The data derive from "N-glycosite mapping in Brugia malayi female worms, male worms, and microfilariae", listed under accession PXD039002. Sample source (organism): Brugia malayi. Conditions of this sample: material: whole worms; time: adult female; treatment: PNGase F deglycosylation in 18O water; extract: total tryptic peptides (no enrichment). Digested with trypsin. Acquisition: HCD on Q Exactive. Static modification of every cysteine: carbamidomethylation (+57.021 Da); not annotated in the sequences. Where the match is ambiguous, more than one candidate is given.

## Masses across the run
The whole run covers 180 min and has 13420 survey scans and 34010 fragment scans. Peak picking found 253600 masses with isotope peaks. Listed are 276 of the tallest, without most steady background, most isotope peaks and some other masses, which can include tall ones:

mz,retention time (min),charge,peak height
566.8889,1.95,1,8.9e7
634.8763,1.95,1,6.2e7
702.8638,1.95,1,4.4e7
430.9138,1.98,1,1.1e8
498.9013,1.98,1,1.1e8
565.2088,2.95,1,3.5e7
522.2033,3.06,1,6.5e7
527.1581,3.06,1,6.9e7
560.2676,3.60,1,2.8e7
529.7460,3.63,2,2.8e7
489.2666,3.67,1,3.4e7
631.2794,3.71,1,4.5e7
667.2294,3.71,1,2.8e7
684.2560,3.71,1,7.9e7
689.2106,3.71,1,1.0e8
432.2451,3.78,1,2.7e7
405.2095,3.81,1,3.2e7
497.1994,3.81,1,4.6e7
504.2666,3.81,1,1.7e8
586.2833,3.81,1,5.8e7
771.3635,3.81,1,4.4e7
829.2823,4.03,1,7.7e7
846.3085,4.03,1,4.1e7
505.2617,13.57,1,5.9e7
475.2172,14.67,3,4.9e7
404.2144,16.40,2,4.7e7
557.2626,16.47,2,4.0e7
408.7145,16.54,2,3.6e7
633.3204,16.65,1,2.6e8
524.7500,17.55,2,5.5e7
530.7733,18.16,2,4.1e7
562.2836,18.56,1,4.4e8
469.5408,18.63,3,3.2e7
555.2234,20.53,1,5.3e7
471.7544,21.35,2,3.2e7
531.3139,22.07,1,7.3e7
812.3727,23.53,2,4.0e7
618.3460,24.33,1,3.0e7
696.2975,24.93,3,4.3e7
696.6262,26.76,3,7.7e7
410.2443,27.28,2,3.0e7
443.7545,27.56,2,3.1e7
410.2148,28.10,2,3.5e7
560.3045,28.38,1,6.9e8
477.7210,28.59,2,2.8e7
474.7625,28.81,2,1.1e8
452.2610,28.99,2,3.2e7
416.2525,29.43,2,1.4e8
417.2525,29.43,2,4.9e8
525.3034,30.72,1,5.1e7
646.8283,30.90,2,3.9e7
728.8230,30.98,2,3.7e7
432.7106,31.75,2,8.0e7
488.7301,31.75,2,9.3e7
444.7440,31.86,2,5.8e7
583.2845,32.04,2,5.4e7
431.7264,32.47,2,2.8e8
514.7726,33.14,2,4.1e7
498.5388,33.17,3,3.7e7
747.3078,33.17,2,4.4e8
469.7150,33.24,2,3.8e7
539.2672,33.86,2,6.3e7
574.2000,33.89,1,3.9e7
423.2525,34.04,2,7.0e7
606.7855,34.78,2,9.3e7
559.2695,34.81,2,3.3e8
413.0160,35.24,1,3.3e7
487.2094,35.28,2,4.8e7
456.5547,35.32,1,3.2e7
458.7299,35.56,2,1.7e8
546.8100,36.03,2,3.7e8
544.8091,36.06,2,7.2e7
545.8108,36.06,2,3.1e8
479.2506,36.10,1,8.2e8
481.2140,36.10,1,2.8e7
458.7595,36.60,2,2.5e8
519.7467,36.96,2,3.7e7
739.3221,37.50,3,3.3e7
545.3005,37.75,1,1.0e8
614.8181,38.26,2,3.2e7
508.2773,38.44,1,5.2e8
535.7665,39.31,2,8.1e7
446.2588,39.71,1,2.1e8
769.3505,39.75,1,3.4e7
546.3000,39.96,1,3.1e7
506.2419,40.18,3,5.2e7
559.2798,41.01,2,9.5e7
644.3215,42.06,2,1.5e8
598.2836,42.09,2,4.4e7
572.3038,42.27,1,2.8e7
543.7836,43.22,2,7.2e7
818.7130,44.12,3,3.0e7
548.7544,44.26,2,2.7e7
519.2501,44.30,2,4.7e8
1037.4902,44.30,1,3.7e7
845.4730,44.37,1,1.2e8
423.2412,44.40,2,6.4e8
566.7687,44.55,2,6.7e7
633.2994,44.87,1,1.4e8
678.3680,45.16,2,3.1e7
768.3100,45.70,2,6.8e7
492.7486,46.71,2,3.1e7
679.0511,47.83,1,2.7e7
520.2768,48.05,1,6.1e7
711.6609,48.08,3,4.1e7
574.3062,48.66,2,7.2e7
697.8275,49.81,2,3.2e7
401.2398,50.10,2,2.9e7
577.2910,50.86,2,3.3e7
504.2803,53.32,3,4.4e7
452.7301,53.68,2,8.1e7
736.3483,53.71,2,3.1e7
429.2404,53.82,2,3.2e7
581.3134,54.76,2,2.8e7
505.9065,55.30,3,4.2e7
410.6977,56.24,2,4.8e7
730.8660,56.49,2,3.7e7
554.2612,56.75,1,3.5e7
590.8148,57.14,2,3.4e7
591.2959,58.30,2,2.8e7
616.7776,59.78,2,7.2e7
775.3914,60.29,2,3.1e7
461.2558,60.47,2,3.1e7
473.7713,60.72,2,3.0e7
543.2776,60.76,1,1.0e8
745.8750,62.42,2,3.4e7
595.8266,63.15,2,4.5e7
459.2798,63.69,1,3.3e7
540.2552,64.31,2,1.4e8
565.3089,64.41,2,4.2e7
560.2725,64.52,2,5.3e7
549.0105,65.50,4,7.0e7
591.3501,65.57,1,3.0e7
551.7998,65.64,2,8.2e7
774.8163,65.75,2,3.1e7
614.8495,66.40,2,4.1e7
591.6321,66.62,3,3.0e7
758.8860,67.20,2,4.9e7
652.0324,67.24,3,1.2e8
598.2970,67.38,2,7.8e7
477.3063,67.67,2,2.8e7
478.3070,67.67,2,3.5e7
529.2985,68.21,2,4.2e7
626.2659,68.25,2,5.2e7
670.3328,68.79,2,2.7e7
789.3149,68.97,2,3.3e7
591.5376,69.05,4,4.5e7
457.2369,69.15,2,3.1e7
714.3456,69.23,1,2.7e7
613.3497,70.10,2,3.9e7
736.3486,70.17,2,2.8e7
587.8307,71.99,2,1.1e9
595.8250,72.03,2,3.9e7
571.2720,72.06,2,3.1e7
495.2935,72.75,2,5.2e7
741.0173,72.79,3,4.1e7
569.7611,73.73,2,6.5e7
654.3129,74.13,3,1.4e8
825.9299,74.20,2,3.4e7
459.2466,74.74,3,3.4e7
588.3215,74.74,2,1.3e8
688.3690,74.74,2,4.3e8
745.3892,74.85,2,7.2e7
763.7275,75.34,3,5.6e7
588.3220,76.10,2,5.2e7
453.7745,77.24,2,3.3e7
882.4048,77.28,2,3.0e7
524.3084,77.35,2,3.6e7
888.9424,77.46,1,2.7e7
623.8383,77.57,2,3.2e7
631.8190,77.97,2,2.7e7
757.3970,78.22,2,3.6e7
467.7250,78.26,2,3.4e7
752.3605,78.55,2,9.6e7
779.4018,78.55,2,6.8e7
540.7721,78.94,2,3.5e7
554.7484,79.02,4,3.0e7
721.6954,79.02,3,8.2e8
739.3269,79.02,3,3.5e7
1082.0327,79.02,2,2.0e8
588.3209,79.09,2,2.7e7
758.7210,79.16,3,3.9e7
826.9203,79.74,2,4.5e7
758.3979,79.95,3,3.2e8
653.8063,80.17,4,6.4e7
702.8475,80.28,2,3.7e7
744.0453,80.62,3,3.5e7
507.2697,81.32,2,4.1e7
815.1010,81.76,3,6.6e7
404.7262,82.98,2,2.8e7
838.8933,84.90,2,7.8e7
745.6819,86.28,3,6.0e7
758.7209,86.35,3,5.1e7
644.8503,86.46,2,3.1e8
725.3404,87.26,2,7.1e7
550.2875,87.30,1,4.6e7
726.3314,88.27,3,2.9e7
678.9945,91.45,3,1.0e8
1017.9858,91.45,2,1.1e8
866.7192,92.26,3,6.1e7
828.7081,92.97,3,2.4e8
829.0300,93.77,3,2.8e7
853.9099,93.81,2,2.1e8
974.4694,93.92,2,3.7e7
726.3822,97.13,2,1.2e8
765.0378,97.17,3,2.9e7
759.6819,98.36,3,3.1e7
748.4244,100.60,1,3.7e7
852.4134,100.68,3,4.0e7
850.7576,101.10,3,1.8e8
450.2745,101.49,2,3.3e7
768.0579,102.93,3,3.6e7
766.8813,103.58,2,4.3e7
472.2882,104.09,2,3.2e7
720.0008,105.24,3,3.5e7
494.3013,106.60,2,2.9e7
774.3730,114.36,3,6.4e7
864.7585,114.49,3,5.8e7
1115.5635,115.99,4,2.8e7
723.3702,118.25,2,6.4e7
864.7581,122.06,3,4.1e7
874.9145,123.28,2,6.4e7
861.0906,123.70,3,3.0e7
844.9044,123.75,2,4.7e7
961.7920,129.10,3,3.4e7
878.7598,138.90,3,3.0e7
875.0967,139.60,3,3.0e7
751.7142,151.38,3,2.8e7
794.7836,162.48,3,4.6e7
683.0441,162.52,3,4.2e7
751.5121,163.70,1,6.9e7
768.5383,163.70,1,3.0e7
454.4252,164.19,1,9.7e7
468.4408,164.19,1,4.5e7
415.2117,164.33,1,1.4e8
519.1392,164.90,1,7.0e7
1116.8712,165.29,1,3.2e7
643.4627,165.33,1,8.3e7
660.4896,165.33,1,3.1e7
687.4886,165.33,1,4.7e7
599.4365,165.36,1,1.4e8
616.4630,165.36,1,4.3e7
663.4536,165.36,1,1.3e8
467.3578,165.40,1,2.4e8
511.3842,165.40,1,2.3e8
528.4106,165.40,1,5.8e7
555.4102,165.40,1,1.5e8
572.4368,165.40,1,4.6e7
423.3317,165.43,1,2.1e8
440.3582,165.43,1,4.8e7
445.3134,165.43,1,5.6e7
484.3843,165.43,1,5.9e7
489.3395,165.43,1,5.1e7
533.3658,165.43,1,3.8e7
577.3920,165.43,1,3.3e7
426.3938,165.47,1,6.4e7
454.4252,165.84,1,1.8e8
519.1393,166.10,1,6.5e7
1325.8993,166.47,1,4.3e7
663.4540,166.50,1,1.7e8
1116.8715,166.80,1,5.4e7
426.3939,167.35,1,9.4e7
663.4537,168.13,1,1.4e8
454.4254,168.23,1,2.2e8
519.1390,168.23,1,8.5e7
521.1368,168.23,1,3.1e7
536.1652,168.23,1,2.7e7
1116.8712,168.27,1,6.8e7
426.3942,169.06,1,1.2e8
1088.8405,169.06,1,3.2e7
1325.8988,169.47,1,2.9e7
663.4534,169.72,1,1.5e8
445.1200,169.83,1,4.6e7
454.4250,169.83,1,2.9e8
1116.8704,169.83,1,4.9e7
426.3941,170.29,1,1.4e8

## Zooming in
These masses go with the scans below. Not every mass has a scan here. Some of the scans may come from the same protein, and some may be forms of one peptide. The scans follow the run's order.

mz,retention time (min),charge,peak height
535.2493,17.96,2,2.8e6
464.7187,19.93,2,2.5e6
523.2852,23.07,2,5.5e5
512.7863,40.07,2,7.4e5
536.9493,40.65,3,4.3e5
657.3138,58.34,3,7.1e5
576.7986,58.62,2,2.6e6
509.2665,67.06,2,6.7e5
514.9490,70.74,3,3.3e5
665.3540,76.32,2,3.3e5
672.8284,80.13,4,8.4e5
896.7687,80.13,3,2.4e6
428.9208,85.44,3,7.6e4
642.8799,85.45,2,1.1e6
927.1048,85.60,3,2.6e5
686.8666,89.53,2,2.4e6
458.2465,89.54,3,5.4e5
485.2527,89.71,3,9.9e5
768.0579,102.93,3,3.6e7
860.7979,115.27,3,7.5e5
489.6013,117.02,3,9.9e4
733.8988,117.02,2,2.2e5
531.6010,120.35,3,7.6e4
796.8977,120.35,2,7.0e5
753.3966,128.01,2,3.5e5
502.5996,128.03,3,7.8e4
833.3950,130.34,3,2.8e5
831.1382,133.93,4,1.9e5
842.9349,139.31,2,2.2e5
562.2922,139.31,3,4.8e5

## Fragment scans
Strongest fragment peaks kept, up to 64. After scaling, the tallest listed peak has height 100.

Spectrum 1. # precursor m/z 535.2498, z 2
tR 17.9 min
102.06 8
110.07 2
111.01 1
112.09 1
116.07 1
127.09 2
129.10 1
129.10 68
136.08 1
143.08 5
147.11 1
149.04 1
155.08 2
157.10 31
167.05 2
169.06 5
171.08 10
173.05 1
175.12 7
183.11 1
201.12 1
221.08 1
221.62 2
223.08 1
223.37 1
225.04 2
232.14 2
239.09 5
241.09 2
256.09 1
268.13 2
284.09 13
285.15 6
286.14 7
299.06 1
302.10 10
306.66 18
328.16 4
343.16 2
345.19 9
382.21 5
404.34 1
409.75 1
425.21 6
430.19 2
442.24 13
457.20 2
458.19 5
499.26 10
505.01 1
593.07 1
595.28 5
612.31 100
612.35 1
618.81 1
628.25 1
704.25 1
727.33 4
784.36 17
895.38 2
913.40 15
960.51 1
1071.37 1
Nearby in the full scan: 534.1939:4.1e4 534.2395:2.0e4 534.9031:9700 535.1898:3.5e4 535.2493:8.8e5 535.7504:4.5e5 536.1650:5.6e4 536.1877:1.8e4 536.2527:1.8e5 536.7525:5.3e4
Fragment assignments: 175.12 (y1 +R); 232.14 (y2 +G); 345.19 (y3 +P[Oxidation]); 442.24 (y4 +P); 499.26 (y5 +G); 612.31 (y6 +P[Oxidation]); 306.66 (y6(2+)); 727.33 (y7 +D); 784.36 (y8 +G); 913.40 (y9 +E); 457.20 (y9(2+)); 157.10 (b2 +GV); 286.14 (b3 +E); 343.16 (b4 +G); 458.19 (b5 +D); 628.25 (b7 +P[Oxidation]G); 895.38 (b10 +PP[Oxidation]G); 328.16 (y3-NH3); 425.21 (y4-NH3); 595.28 (y6-NH3); 268.13 (b3-H2O); 129.10 (a2); 430.19 (a5); 127.09 (internal GP-CO); 143.08 (internal P[Oxidation]G-CO); 155.08 (internal GP); 171.08 (internal P[Oxidation]G); 173.05 (internal GD); 284.09 (internal EGD-H2O); 302.10 (internal EGD); 102.06 (immonium E); 112.09 (immonium R-NH3)
Match: GVEGDP[Oxidation]GPP[Oxidation]GR [0.75]

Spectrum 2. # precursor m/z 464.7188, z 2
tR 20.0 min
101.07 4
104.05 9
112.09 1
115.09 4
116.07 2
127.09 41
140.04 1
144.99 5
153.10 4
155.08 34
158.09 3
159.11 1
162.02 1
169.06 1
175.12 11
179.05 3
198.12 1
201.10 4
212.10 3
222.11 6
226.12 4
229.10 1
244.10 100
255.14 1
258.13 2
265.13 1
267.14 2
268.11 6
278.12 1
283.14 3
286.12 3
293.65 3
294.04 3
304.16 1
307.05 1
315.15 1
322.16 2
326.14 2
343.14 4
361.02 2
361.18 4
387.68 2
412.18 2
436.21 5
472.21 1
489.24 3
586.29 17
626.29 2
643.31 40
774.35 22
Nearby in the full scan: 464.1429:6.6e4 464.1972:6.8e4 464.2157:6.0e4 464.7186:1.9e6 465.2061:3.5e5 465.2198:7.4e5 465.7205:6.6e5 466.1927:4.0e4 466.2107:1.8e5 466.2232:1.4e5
Fragment assignments: 175.12 (y1 +R); 304.16 (y2 +E); 361.18 (y3 +G); 489.24 (y4 +Q); 586.29 (y5 +P); 293.65 (y5(2+)); 643.31 (y6 +G); 322.16 (y6(2+)); 774.35 (y7 +M); 387.68 (y7(2+)); 436.21 (y8(2+) +P); 155.08 (b2 +GP); 286.12 (b3 +M); 343.14 (b4 +G); 158.09 (y1-NH3); 472.21 (y4-NH3); 626.29 (y6-NH3); 268.11 (b3-H2O); 127.09 (a2); 258.13 (a3); 315.15 (a4); 198.12 (internal PQ-CO); 201.10 (internal PM-CO); 226.12 (internal PQ); 229.10 (internal PM); 283.14 (internal GPQ); 412.18 (internal PQGE); 101.07 (immonium Q); 104.05 (immonium M); 112.09 (immonium R-NH3)
Match: GPMGPQGER [0.99]

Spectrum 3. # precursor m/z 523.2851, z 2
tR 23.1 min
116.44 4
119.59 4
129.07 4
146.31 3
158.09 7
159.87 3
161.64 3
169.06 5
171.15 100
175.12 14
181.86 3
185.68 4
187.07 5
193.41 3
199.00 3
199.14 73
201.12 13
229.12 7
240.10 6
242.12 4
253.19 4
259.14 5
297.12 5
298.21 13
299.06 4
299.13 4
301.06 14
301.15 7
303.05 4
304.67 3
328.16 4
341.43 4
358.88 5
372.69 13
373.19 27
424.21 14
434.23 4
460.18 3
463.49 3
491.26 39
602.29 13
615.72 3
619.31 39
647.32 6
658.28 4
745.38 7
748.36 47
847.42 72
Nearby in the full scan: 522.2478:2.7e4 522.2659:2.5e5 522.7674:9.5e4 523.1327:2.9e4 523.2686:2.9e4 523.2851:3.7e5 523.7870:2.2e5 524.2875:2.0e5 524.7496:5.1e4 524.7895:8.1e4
Fragment assignments: 175.12 (y1 +R); 434.23 (y4 +AST); 491.26 (y5 +G); 619.31 (y6 +Q); 748.36 (y7 +E); 847.42 (y8 +V); 424.21 (y8(2+)); 199.14 (b2 +VV); 298.21 (b3 +V); 158.09 (y1-NH3); 259.14 (y2-NH3); 602.29 (y6-NH3); 301.15 (y6-H2O(2+)); 171.15 (a2); 129.07 (internal GA); 201.12 (internal VE-CO); 229.12 (internal VE)
Match: VVVEQGASTR [0.99]

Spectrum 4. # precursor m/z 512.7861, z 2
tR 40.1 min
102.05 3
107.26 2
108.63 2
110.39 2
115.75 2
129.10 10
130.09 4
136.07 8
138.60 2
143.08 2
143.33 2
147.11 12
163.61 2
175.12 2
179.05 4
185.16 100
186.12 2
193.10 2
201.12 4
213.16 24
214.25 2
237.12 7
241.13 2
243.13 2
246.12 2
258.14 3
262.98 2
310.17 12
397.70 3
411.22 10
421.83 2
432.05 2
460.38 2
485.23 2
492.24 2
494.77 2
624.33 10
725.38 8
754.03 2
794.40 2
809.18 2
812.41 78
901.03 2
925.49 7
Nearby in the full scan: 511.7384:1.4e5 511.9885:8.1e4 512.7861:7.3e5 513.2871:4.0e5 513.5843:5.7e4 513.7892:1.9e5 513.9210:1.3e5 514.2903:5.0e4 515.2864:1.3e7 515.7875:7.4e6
Fragment assignments: 147.11 (y1 +K); 310.17 (y2 +Y); 411.22 (y3 +T); 624.33 (y6 +GGV); 725.38 (y7 +T); 812.41 (y8 +S); 925.49 (y9 +I); 213.16 (b2 +VI); 129.10 (y1-H2O); 130.09 (y1-NH3); 794.40 (y8-H2O); 397.70 (y8-H2O(2+)); 185.16 (a2); 201.12 (internal IS); 258.14 (internal GVT); 136.07 (immonium Y)
Match: VISTGGVTYK [0.99]

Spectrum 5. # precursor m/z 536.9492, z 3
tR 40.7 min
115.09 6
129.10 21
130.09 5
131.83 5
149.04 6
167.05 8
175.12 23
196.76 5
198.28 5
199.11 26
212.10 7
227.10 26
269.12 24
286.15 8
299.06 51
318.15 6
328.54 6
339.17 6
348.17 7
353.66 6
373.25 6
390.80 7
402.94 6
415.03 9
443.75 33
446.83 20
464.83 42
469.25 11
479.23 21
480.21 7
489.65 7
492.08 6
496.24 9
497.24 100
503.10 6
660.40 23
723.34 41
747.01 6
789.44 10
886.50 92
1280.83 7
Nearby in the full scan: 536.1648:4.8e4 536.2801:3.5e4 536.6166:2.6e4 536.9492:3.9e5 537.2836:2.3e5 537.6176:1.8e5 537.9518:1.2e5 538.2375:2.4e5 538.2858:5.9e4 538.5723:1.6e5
Fragment assignments: 175.12 (y1 +R); 373.25 (y3 +VV); 660.40 (y6 +STV); 789.44 (y7 +E); 886.50 (y8 +P); 443.75 (y8(2+)); 286.15 (b2 +ER); 497.24 (b4 +PN); 723.34 (b6 +PE); 269.12 (b2-NH3); 479.23 (b4-H2O); 480.21 (b4-NH3); 353.66 (b6-NH3(2+)); 469.25 (a4); 199.11 (internal PE-CO); 212.10 (internal PN); 227.10 (internal PE)
Match: ERPNPEPESTVVVR [0.99]

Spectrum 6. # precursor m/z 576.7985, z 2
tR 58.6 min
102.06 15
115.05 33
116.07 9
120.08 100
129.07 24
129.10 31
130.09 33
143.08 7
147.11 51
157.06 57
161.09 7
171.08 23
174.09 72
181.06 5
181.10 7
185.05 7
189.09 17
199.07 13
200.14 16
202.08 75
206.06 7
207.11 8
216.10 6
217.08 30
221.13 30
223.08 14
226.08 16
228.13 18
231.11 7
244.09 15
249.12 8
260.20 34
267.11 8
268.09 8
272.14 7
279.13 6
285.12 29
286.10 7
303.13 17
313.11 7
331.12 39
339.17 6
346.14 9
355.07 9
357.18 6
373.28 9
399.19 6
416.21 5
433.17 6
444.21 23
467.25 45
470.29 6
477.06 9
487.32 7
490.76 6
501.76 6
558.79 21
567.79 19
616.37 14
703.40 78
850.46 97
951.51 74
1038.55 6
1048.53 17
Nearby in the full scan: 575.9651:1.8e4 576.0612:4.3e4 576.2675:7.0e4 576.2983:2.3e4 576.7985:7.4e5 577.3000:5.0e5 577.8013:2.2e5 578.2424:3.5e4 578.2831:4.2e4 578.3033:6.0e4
Fragment assignments: 147.11 (y1 +K); 260.20 (y2 +L); 373.28 (y3 +L); 487.32 (y4 +N); 616.37 (y5 +E); 703.40 (y6 +S); 850.46 (y7 +F); 951.51 (y8 +T); 1038.55 (y9 +S); 202.08 (b2 +NS); 303.13 (b3 +T); 129.10 (y1-H2O); 130.09 (y1-NH3); 470.29 (y4-NH3); 467.25 (y8-H2O(2+)); 185.05 (b2-NH3); 285.12 (b3-H2O); 286.10 (b3-NH3); 433.17 (b4-NH3); 174.09 (a2); 567.79 (parent-H2O(2+)); 161.09 (internal ST-CO); 171.08 (internal ST-H2O); 189.09 (internal ST); 199.07 (internal SE-H2O); 200.14 (internal NL-CO); 216.10 (internal EN-CO); 217.08 (internal SE); 221.13 (internal TF-CO); 226.08 (internal EN-H2O); 228.13 (internal NL); 231.11 (internal TF-H2O); 244.09 (internal EN); 249.12 (internal TF); 313.11 (internal SEN-H2O); 331.12 (internal SEN); 339.17 (internal ENL-H2O); 357.18 (internal ENL); 444.21 (internal SENL); 102.06 (immonium E); 120.08 (immonium F)
Match: NSTFSENLLK [0.99]

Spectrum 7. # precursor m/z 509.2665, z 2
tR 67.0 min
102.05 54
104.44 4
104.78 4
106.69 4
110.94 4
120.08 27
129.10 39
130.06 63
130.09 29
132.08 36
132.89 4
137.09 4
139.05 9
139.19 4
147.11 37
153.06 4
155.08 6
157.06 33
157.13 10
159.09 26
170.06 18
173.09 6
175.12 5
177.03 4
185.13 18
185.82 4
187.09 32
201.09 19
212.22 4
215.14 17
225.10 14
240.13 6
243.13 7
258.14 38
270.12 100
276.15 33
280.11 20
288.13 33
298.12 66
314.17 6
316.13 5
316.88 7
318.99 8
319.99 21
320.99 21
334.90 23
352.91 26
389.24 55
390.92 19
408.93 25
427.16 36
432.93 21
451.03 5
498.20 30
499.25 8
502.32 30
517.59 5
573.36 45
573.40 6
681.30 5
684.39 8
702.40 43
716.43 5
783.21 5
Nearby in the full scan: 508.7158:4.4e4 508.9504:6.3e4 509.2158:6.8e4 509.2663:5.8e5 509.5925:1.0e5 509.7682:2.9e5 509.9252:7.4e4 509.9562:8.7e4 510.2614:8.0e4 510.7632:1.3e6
Fragment assignments: 147.11 (y1 +K); 276.15 (y2 +E); 389.24 (y3 +L); 502.32 (y4 +I); 573.36 (y5 +A); 702.40 (y6 +E); 316.13 (b2 +EW); 129.10 (y1-H2O); 130.09 (y1-NH3); 258.14 (y2-H2O); 684.39 (y6-H2O); 298.12 (b2-H2O); 427.16 (b3-H2O); 498.20 (b4-H2O); 102.05 (a1); 288.13 (a2); 157.13 (internal AI-CO); 173.09 (internal EA-CO); 185.13 (internal AI); 201.09 (internal EA); 215.14 (internal LE-CO); 243.13 (internal LE); 314.17 (internal EAI); 159.09 (immonium W)
Match: EWEAILEK [0.99]

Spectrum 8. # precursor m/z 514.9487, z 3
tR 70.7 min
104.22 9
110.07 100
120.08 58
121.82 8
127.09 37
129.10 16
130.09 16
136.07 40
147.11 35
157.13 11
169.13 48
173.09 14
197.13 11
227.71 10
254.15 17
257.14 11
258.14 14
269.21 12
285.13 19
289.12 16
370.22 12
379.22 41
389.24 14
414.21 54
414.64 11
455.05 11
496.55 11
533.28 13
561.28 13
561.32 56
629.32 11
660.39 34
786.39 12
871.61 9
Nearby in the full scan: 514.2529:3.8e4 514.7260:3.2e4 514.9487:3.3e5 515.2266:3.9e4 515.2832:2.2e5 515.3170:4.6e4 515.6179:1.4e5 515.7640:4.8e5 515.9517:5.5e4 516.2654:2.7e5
Fragment assignments: 147.11 (y1 +K); 389.24 (y3 +LE); 561.32 (y5 +TA); 660.39 (y6 +V); 379.22 (y7(2+) +P); 414.21 (b3 +IYH); 561.28 (b4 +F); 786.39 (b7 +PAG); 129.10 (y1-H2O); 130.09 (y1-NH3); 258.14 (y2-H2O); 370.22 (y7-H2O(2+)); 533.28 (a4); 169.13 (internal PV-CO); 173.09 (internal TA); 197.13 (internal PV); 254.15 (internal GPV); 257.14 (internal HF-CO); 285.13 (internal HF); 110.07 (immonium H); 120.08 (immonium F); 136.07 (immonium Y)
Match: IYHFPAGPVTALEK [0.99]

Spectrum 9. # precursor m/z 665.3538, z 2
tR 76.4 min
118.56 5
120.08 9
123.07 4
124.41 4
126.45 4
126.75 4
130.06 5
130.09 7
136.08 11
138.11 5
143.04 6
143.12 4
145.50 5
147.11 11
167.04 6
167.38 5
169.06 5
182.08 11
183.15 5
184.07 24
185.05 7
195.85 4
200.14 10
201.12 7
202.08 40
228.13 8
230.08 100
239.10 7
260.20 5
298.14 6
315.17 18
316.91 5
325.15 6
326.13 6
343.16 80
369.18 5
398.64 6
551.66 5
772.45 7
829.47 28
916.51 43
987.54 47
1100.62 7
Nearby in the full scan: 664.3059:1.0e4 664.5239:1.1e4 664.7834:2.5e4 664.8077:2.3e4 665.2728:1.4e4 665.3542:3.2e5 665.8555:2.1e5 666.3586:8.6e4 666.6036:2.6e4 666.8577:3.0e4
Fragment assignments: 147.11 (y1 +K); 260.20 (y2 +I); 772.45 (y7); 829.47 (y8 +G); 916.51 (y9 +S); 987.54 (y10 +A); 1100.62 (y11 +I); 230.08 (b2 +ND); 343.16 (b3 +I); 130.09 (y1-NH3); 325.15 (b3-H2O); 326.13 (b3-NH3); 202.08 (a2); 315.17 (a3); 200.14 (internal NL-CO); 228.13 (internal NL)
Match: NDIASGGLDNLIK [0.99]

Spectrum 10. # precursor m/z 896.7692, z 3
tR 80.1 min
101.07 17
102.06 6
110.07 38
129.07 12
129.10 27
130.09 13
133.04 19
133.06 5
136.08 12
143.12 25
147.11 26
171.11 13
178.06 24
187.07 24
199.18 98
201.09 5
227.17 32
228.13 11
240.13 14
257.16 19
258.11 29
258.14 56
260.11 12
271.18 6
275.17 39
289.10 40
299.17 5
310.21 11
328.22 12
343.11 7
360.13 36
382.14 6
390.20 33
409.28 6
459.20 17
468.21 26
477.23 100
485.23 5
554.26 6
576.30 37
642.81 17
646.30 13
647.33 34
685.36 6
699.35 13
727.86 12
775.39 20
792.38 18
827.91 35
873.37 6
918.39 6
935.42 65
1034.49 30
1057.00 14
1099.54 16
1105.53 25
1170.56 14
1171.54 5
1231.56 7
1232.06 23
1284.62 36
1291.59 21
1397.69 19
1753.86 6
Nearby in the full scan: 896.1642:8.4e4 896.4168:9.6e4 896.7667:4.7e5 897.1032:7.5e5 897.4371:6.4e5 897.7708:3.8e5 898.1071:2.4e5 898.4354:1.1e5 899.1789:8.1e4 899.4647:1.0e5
Fragment assignments: 147.11 (y1 +K); 275.17 (y2 +Q); 390.20 (y3 +D); 477.23 (y4 +S); 576.30 (y5 +V); 647.33 (y6 +A); 775.39 (y7 +Q); 935.42 (y8 +C); 468.21 (y8(2+)); 1034.49 (y9 +V); 1105.53 (y10 +A); 1291.59 (y12 +GE); 646.30 (y12(2+)); 1231.56 (y23(2+)); 227.17 (b2 +II); 328.22 (b3 +T); 1099.54 (b9); 1170.56 (b10 +A); 1284.62 (b12 +GG); 642.81 (b12(2+)); 1397.69 (b13 +I); 699.35 (b13(2+)); 727.86 (b14(2+) +G); 792.38 (b15(2+) +E); 827.91 (b16(2+) +A); 1753.86 (b17 +V); 1057.00 (b20(2+) +CQA); 129.10 (y1-H2O); 130.09 (y1-NH3); 257.16 (y2-H2O); 258.14 (y2-NH3); 918.39 (y8-NH3); 310.21 (b3-H2O); 409.28 (b4-H2O); 199.18 (a2); 129.07 (internal AG); 143.12 (internal GI-CO); 171.11 (internal GI); 187.07 (internal GE); 201.09 (internal EA); 228.13 (internal GGI); 258.11 (internal GEA); 260.11 (internal VC); 289.10 (internal CQ); 299.17 (internal QAV); 360.13 (internal CQA); 382.14 (internal EDH); 459.20 (internal AVCQ); 101.07 (immonium Q); 102.06 (immonium E); 110.07 (immonium H); 133.04 (immonium C(cam)); 136.08 (immonium Y)
Match: IITVEDHYQAGGIGEAVCQAVSDQK [0.99]

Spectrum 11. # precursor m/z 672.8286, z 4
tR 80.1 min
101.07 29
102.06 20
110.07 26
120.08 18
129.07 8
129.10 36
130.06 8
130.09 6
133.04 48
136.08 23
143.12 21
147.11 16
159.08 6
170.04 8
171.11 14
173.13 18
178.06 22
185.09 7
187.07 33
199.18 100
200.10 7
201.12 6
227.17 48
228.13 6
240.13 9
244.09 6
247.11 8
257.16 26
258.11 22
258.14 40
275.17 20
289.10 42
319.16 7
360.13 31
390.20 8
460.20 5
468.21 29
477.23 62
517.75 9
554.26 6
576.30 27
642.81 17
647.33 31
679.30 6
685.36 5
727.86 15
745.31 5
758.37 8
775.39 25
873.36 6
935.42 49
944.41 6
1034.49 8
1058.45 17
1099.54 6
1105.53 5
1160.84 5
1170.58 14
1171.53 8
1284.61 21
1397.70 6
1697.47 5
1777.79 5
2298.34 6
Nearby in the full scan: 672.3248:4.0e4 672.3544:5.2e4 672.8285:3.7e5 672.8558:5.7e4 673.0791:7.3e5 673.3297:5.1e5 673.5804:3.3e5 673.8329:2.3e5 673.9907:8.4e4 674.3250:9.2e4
The same neutral mass as scan 10, at another charge and at about the same time. Recurring here: scan 10's y4, y5, y6, y7, y8, y8(2+), y9 and y10.
Fragment assignments: 147.11 (y1 +K); 275.17 (y2 +Q); 390.20 (y3 +D); 477.23 (y4 +S); 576.30 (y5 +V); 647.33 (y6 +A); 775.39 (y7 +Q); 935.42 (y8 +C); 468.21 (y8(2+)); 1034.49 (y9 +V); 517.75 (y9(2+)); 1105.53 (y10 +A); 227.17 (b2 +II); 1099.54 (b9); 1170.58 (b10 +A); 1284.61 (b12 +GG); 642.81 (b12(2+)); 1397.70 (b13 +I); 727.86 (b14(2+) +G); 129.10 (y1-H2O); 130.09 (y1-NH3); 257.16 (y2-H2O); 258.14 (y2-NH3); 460.20 (y4-NH3); 758.37 (y7-NH3); 199.18 (a2); 129.07 (internal AG); 143.12 (internal GI-CO); 159.08 (internal GE-CO); 171.11 (internal GI); 173.13 (internal TV-CO); 187.07 (internal GE); 200.10 (internal QA); 201.12 (internal TV); 228.13 (internal GGI); 244.09 (internal DQ); 258.11 (internal GEA); 289.10 (internal CQ); 360.13 (internal CQA); 101.07 (immonium Q); 102.06 (immonium E); 110.07 (immonium H); 133.04 (immonium C(cam)); 136.08 (immonium Y)
Match: IITVEDHYQAGGIGEAVCQAVSDQK [0.99]

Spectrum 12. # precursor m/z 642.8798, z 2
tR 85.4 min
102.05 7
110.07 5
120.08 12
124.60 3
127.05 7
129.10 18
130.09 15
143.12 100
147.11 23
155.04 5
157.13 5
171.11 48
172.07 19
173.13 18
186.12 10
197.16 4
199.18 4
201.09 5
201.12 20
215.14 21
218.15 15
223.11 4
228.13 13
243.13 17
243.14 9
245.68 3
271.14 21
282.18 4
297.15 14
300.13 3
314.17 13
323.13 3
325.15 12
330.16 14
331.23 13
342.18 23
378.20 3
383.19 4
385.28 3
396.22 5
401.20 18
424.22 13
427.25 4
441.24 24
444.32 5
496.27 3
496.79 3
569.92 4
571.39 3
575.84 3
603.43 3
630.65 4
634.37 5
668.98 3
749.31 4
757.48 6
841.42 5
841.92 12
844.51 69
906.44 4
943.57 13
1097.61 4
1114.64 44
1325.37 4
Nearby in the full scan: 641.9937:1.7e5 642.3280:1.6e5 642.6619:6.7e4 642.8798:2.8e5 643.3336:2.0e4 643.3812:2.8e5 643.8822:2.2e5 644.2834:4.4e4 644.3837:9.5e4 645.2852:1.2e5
Fragment assignments: 147.11 (y1 +K); 218.15 (y2 +A); 331.23 (y3 +L); 444.32 (y4 +I); 757.48 (y7 +LEA); 844.51 (y8 +S); 943.57 (y9 +V); 1114.64 (y11 +GN); 171.11 (b2 +AV); 228.13 (b3 +G); 342.18 (b4 +N); 441.24 (b5 +V); 129.10 (y1-H2O); 130.09 (y1-NH3); 201.12 (y2-NH3); 1097.61 (y11-NH3); 325.15 (b4-NH3); 424.22 (b5-NH3); 143.12 (a2); 634.37 (parent-NH3(2+)); 172.07 (internal GN); 201.09 (internal EA); 215.14 (internal LE-CO); 243.13 (internal LE); 271.14 (internal VGN); 314.17 (internal LEA); 330.16 (internal SLE); 401.20 (internal SLEA); 427.25 (internal LEAI); 102.05 (immonium E)
Match: AVGNVSLEAILAK [0.99]

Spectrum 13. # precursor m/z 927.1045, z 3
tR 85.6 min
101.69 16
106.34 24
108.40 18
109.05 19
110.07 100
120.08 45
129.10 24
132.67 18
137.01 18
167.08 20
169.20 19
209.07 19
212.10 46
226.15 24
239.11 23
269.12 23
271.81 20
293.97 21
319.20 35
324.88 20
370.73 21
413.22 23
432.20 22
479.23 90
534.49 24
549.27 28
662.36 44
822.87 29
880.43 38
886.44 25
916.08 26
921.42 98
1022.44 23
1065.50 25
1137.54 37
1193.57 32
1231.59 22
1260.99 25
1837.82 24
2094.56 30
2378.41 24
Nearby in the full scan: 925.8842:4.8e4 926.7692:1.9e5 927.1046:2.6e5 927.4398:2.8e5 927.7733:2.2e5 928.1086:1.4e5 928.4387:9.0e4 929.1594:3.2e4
Fragment assignments: 319.20 (y3 +TAK); 479.23 (y4 +C); 886.44 (y7 +FFI); 239.11 (b2 +HT); 549.27 (b6); 662.36 (b7 +L); 880.43 (b9 +SM); 1065.50 (b11 +AN); 1193.57 (b13 +AG); 129.10 (y1-H2O); 432.20 (b5-H2O); 212.10 (internal PN); 269.12 (internal GPN); 110.07 (immonium H); 120.08 (immonium F)
Match: HTGPGVLSMANAGPNTN[Deamidated]GSQFFICTAK via the M+1 peak [0.65]; or HTGPGVLSMANAGPN[Deamidated]TNGSQFFICTAK via the M+1 peak [0.15]

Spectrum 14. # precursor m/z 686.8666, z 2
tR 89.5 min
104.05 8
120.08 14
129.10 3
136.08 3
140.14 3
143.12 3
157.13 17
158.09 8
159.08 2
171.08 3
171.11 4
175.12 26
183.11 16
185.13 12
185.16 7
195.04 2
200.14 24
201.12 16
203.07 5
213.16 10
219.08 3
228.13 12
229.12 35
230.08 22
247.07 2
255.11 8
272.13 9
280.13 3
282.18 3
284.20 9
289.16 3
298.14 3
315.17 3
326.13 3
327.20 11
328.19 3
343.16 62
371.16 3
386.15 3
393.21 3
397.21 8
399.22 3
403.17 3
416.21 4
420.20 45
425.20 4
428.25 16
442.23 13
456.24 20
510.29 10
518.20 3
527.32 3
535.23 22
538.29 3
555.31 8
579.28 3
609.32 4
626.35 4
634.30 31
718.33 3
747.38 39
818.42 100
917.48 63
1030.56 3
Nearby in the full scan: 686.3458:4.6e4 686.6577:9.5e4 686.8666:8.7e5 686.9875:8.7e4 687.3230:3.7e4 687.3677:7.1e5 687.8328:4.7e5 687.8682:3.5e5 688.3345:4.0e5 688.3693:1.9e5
Fragment assignments: 175.12 (y1 +R); 289.16 (y2 +N); 420.20 (y3 +M); 535.23 (y4 +D); 634.30 (y5 +V); 747.38 (y6 +I); 818.42 (y7 +A); 917.48 (y8 +V); 1030.56 (y9 +L); 229.12 (b2 +LD); 343.16 (b3 +N); 456.24 (b4 +L); 555.31 (b5 +V); 626.35 (b6 +A); 158.09 (y1-NH3); 272.13 (y2-NH3); 403.17 (y3-NH3); 518.20 (y4-NH3); 326.13 (b3-NH3); 538.29 (b5-NH3); 609.32 (b6-NH3); 201.12 (a2); 315.17 (a3); 428.25 (a4); 527.32 (a5); 143.12 (internal VA-CO); 157.13 (internal AI-CO); 171.11 (internal VA); 185.13 (internal AI); 185.16 (internal LV-CO); 200.14 (internal NL-CO); 213.16 (internal LV); 219.08 (internal DM-CO); 228.13 (internal NL); 230.08 (internal DN); 247.07 (internal DM); 284.20 (internal LVA); 327.20 (internal NLV); 328.19 (internal IVD); 399.22 (internal AIVD); 442.23 (internal DNLV); 104.05 (immonium M)
Match: LDNLVAIVDMNR [0.99]

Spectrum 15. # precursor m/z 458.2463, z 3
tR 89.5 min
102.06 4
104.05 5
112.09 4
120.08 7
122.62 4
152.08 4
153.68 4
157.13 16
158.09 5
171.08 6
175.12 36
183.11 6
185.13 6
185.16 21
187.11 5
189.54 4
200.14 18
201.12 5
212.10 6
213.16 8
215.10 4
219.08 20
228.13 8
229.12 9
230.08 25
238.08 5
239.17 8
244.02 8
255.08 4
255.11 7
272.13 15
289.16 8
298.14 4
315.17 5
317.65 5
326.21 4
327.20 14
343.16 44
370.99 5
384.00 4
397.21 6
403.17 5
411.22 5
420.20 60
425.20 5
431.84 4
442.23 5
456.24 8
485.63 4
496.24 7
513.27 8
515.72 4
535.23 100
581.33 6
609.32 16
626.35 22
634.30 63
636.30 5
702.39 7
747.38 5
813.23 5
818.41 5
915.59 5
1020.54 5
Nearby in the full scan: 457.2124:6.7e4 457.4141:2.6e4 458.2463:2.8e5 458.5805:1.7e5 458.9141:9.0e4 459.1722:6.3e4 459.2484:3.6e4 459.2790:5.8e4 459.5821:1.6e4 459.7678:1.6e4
The same neutral mass as scan 14, in a different charge state and at about the same time. The peaks in common include that scan's b6, y1, y2, y3, y4, y5, y6 and y7.
Fragment assignments: 175.12 (y1 +R); 289.16 (y2 +N); 420.20 (y3 +M); 535.23 (y4 +D); 634.30 (y5 +V); 317.65 (y5(2+)); 747.38 (y6 +I); 818.41 (y7 +A); 229.12 (b2 +LD); 343.16 (b3 +N); 456.24 (b4 +L); 626.35 (b6 +VA); 158.09 (y1-NH3); 272.13 (y2-NH3); 403.17 (y3-NH3); 609.32 (b6-NH3); 201.12 (a2); 315.17 (a3); 157.13 (internal AI-CO); 185.13 (internal AI); 185.16 (internal LV-CO); 187.11 (internal VD-CO); 200.14 (internal NL-CO); 213.16 (internal LV); 215.10 (internal VD); 228.13 (internal NL); 230.08 (internal DN); 327.20 (internal NLV); 442.23 (internal DNLV); 104.05 (immonium M); 112.09 (immonium R-NH3)
Match: LDNLVAIVDMNR [0.99]

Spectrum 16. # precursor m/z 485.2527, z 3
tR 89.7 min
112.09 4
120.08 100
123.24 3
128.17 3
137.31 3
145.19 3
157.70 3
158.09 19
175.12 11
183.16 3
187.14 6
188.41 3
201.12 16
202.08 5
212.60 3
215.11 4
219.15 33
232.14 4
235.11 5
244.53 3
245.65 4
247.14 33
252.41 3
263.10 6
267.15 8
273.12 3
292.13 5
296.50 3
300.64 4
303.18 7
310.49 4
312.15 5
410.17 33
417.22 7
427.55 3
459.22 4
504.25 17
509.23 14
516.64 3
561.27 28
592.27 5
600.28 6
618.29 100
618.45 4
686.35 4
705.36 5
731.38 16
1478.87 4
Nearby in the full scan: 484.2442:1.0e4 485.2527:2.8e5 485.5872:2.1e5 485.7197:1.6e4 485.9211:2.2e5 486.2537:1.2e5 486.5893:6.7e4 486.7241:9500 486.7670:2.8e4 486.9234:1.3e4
Fragment assignments: 175.12 (y1 +R); 232.14 (y2 +G); 303.18 (y3 +A); 417.22 (y4 +N); 504.25 (y5 +S); 561.27 (y6 +G); 618.29 (y7 +G); 731.38 (y8 +I); 247.14 (b2 +VF); 509.23 (b4 +FD); 158.09 (y1-NH3); 215.11 (y2-NH3); 600.28 (y7-H2O); 300.64 (y7-H2O(2+)); 705.36 (b6-H2O); 219.15 (a2); 202.08 (internal SN); 235.11 (internal FD-CO); 263.10 (internal FD); 273.12 (internal SNA); 410.17 (internal FFD); 112.09 (immonium R-NH3); 120.08 (immonium F)
Match: VFFDITIGGSNAGR [0.99]

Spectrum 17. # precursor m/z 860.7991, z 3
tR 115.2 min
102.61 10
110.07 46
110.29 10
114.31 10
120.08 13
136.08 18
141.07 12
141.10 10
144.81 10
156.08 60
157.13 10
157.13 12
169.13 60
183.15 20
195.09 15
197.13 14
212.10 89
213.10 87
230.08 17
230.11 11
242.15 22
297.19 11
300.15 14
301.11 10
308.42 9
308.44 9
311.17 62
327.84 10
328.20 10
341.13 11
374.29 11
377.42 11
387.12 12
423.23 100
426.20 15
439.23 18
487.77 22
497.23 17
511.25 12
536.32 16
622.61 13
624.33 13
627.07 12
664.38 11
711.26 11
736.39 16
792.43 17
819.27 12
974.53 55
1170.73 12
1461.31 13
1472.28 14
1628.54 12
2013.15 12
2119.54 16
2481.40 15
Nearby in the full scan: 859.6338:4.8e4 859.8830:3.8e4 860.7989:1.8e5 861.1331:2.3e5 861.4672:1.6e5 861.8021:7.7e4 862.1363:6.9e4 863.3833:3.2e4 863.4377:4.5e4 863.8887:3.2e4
Fragment assignments: 156.08 (y1 +H); 213.10 (y2 +G); 423.23 (y4 +PI); 536.32 (y5 +L); 664.38 (y6 +Q); 974.53 (y9 +PNV); 487.77 (y9(2+)); 792.43 (y15(2+)); 300.15 (b3 +ADI); 195.09 (y2-H2O); 511.25 (b6-H2O); 624.33 (b7-H2O); 212.10 (internal AGT-H2O); 230.11 (internal AGT); 242.15 (internal IAG); 301.11 (internal NDA); 311.17 (internal PVN); 426.20 (internal PVND); 439.23 (internal PNVQ); 497.23 (internal PVNDA); 110.07 (immonium H)
Match: ADIAGTLQINLPVNDAPNVQLPIGH [0.90]

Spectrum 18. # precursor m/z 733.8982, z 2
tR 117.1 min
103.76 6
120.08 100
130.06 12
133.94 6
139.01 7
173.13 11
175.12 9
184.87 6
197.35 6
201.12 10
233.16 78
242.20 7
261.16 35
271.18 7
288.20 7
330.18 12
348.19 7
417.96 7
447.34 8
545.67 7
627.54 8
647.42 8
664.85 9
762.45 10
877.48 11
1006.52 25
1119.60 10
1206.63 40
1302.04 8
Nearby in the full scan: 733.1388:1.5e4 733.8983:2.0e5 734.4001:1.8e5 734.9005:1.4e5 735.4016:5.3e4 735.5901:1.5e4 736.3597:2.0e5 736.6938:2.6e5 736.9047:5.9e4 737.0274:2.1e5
Fragment assignments: 175.12 (y1 +R); 288.20 (y2 +L); 647.42 (y5 +LFV); 762.45 (y6 +D); 877.48 (y7 +D); 1006.52 (y8 +E); 1119.60 (y9 +L); 1206.63 (y10 +S); 261.16 (b2 +FI); 348.19 (b3 +S); 271.18 (y2-NH3); 330.18 (b3-H2O); 233.16 (a2); 173.13 (internal IS-CO); 201.12 (internal IS); 120.08 (immonium F)
Match: FISLEDDLFVLR [0.99]

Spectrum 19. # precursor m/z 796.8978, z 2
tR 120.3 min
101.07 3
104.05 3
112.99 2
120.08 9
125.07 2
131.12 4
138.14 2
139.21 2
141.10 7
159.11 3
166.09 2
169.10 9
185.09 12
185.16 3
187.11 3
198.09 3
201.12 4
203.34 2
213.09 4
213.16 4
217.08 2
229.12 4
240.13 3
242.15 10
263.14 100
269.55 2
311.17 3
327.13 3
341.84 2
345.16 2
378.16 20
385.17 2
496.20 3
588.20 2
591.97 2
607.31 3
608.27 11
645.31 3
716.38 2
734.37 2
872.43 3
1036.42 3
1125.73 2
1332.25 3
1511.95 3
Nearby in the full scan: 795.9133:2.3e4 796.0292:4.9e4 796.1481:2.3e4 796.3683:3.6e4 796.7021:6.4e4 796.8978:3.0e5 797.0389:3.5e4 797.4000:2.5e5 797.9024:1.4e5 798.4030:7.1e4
Fragment assignments: 166.09 (y1 +F); 263.14 (y2 +P); 378.16 (y3 +D); 608.27 (y5 +VM); 242.15 (b2 +LQ); 872.43 (b8); 311.17 (b3-H2O); 159.11 (internal SV-CO); 169.10 (internal SV-H2O); 185.09 (internal DP-CO); 185.16 (internal VI-CO); 187.11 (internal SV); 201.12 (internal VE-CO); 213.09 (internal DP); 213.16 (internal VI); 217.08 (internal SE); 229.12 (internal VE); 101.07 (immonium Q); 104.05 (immonium M); 120.08 (immonium F)
Match: LQSESVEVIVMDPF [0.90]

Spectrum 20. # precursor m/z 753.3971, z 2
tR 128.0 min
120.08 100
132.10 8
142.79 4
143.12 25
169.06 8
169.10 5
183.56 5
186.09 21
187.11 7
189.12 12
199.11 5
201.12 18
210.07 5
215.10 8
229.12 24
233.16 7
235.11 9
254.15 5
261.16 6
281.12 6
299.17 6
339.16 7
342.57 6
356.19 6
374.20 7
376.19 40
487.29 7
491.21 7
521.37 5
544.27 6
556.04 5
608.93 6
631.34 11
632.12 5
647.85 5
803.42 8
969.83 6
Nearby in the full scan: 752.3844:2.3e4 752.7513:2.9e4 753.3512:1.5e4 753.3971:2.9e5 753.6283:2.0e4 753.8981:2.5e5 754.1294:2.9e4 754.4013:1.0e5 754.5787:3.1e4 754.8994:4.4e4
Fragment assignments: 132.10 (y1 +L); 189.12 (y2 +G); 374.20 (y4 +GQ); 487.29 (y5 +L); 631.34 (y7 +GS); 803.42 (y9 +AT); 229.12 (b2 +LD); 376.19 (b3 +F); 299.17 (y3-H2O); 356.19 (y4-H2O); 201.12 (a2); 186.09 (internal GQ); 187.11 (internal DV-CO); 215.10 (internal DV); 233.16 (internal FI-CO); 261.16 (internal FI); 491.21 (internal DFID); 120.08 (immonium F)
Match: LDFIDVATGSLGQGL [0.99]

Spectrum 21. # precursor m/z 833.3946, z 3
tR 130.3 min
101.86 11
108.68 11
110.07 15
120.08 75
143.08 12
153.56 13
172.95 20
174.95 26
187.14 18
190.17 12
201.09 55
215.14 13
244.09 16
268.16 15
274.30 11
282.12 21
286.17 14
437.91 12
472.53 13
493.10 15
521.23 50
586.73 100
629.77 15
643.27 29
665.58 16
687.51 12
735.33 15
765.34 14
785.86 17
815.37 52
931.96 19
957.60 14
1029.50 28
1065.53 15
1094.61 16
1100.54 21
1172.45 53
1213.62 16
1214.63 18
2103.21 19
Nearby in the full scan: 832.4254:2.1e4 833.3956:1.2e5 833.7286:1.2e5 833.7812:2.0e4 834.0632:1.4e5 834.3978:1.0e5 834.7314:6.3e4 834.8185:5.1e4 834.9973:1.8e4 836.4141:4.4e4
Fragment assignments: 521.23 (y4); 815.37 (y6 +FF); 1029.50 (y8 +TL); 1100.54 (y9 +A); 1213.62 (y10 +I); 282.12 (b3 +SGH); 1172.45 (b12); 586.73 (b12(2+)); 643.27 (b13(2+) +I); 735.33 (b15(2+) +IA); 785.86 (b16(2+) +T); 143.08 (internal AA); 187.14 (internal TL-CO); 201.09 (internal AE); 215.14 (internal TL); 244.09 (internal NE); 268.16 (internal IAT-H2O); 286.17 (internal IAT); 110.07 (immonium H); 120.08 (immonium F); 1214.63 (y10+i)
Match: SGHPTSSCSAAEIIATLFFNEMK [0.90]

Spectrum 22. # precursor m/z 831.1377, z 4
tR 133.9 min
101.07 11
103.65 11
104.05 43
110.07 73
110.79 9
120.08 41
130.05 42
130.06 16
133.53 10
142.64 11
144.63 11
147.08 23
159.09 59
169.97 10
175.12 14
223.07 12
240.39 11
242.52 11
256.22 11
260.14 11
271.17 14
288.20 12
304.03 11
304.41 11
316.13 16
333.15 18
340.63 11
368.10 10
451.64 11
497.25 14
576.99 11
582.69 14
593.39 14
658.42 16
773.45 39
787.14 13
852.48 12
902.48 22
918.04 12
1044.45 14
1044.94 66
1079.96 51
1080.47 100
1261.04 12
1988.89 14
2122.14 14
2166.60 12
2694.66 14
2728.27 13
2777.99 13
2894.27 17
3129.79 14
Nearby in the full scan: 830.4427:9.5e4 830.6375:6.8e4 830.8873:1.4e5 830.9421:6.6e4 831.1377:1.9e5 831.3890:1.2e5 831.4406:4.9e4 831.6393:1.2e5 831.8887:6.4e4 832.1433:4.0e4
Fragment assignments: 175.12 (y1 +R); 288.20 (y2 +L); 658.42 (y6); 773.45 (y7 +D); 902.48 (y8 +E); 1044.45 (b18(2+)); 1079.96 (b19(2+) +A); 271.17 (y2-NH3); 101.07 (immonium Q); 104.05 (immonium M); 110.07 (immonium H); 120.08 (immonium F); 1044.94 (b18(2+)+i); 1080.47 (b19(2+)+i)
Match: TDHFFEEGISDVAMHEIEAMQEDSALVLR via the M+2 peak [0.90]

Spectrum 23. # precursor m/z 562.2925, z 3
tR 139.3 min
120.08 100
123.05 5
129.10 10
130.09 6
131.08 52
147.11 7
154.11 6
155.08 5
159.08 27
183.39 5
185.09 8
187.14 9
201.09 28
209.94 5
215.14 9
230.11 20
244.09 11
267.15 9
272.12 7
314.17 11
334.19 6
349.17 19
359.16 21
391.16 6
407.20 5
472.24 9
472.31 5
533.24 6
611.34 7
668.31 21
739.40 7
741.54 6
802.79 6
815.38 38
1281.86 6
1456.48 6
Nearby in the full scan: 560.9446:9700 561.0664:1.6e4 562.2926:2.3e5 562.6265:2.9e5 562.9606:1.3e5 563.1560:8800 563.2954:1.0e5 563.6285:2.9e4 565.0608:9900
Fragment assignments: 147.11 (y1 +K); 407.20 (y3 +EM); 668.31 (y5 +FN); 815.38 (y6 +F); 159.08 (b2 +SA); 230.11 (b3 +A); 359.16 (b4 +E); 472.24 (b5 +I); 129.10 (y1-H2O); 130.09 (y1-NH3); 739.40 (b8-H2O); 131.08 (a2); 187.14 (internal TL-CO); 201.09 (internal AE); 215.14 (internal TL); 244.09 (internal NE); 272.12 (internal AAE); 314.17 (internal AEI); 391.16 (internal FNE); 120.08 (immonium F)
Match: SAAEIIATLFFNEMK [0.99]

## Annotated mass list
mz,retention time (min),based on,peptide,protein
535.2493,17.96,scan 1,GVEGDP[Oxidation]GPP[Oxidation]GR (uncertain),"Bm10495 (A0A1P6CFM9), if the peptide is right"
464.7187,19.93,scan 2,GPMGPQGER,Bm10495 (A0A1P6CFM9)
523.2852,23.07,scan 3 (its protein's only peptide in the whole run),VVVEQGASTR,Bm10884 (A0A1U7F238) (rests on one peptide)
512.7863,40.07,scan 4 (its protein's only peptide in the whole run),VISTGGVTYK,bma-lim-9 (rests on one peptide)
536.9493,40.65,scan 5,ERPNPEPESTVVVR,Bma-bub-3
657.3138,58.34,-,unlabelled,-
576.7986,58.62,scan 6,NSTFSENLLK,bma-tkt-1
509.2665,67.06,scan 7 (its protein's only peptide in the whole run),EWEAILEK,bma-vha-5 (rests on one peptide)
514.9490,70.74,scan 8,IYHFPAGPVTALEK,Bma-bub-3
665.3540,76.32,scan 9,NDIASGGLDNLIK,Bma-bub-3
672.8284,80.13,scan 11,IITVEDHYQAGGIGEAVCQAVSDQK,bma-tkt-1
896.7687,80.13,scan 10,IITVEDHYQAGGIGEAVCQAVSDQK,bma-tkt-1
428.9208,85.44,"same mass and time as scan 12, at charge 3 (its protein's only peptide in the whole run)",AVGNVSLEAILAK,bma-rpl-24.1 (rests on one peptide)
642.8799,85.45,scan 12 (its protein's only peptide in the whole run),AVGNVSLEAILAK,bma-rpl-24.1 (rests on one peptide)
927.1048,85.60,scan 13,HTGPGVLSMANAGPNTN[Deamidated]GSQFFICTAK via the M+1 peak (uncertain),Peptidyl-prolyl cis-trans isomerase (A0A0J9XUF2)
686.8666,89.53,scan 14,LDNLVAIVDMNR,bma-tkt-1
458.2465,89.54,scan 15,LDNLVAIVDMNR,bma-tkt-1
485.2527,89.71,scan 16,VFFDITIGGSNAGR,Peptidyl-prolyl cis-trans isomerase (A0A0J9XUF2)
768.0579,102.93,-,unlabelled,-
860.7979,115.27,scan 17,ADIAGTLQINLPVNDAPNVQLPIGH,bma-tkt-1
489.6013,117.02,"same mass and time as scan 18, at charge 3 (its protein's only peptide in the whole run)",FISLEDDLFVLR,Bm13830 (A0A5S6PAN6) (rests on one peptide)
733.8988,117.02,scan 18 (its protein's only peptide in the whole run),FISLEDDLFVLR,Bm13830 (A0A5S6PAN6) (rests on one peptide)
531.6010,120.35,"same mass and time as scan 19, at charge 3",LQSESVEVIVMDPF,bma-tkt-1
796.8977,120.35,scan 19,LQSESVEVIVMDPF,bma-tkt-1
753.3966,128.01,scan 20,LDFIDVATGSLGQGL,bma-tkt-1
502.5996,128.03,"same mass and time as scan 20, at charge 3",LDFIDVATGSLGQGL,bma-tkt-1
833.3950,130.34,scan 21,SGHPTSSCSAAEIIATLFFNEMK,bma-tkt-1
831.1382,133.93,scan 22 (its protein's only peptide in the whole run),TDHFFEEGISDVAMHEIEAMQEDSALVLR via the M+2 peak,bma-vha-5 (rests on one peptide)
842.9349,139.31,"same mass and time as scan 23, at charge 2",SAAEIIATLFFNEMK,bma-tkt-1
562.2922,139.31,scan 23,SAAEIIATLFFNEMK,bma-tkt-1

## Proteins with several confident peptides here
- Scans 5, 8 and 9: 3 peptides of BMA-BUB-3, isoform d (Bma-bub-3, A0A1P6BLI1). These scans cover residues 46-59, 77-89 and 315-328 of its 338 residues.
- Scans 6, 10, 11, 14, 15, 17, 19, 20, 21 and 23: 8 peptides of Transketolase (bma-tkt-1, A0A0K0IYT1). These scans cover residues 29-51, 109-123, 169-180, 275-299, 342-351, 520-533 and 554-578 of its 622 residues.
- Scans 7 and 22: 2 peptides of V-type proton ATPase subunit a (bma-vha-5, A0A0H5S154). These scans cover residues 130-166 of its 883 residues.
- Scans 13 and 16: 2 peptides of Peptidyl-prolyl cis-trans isomerase (Bm1_55850, A0A0J9XUF2). These scans cover residues 6-19 and 99-125 of its 171 residues.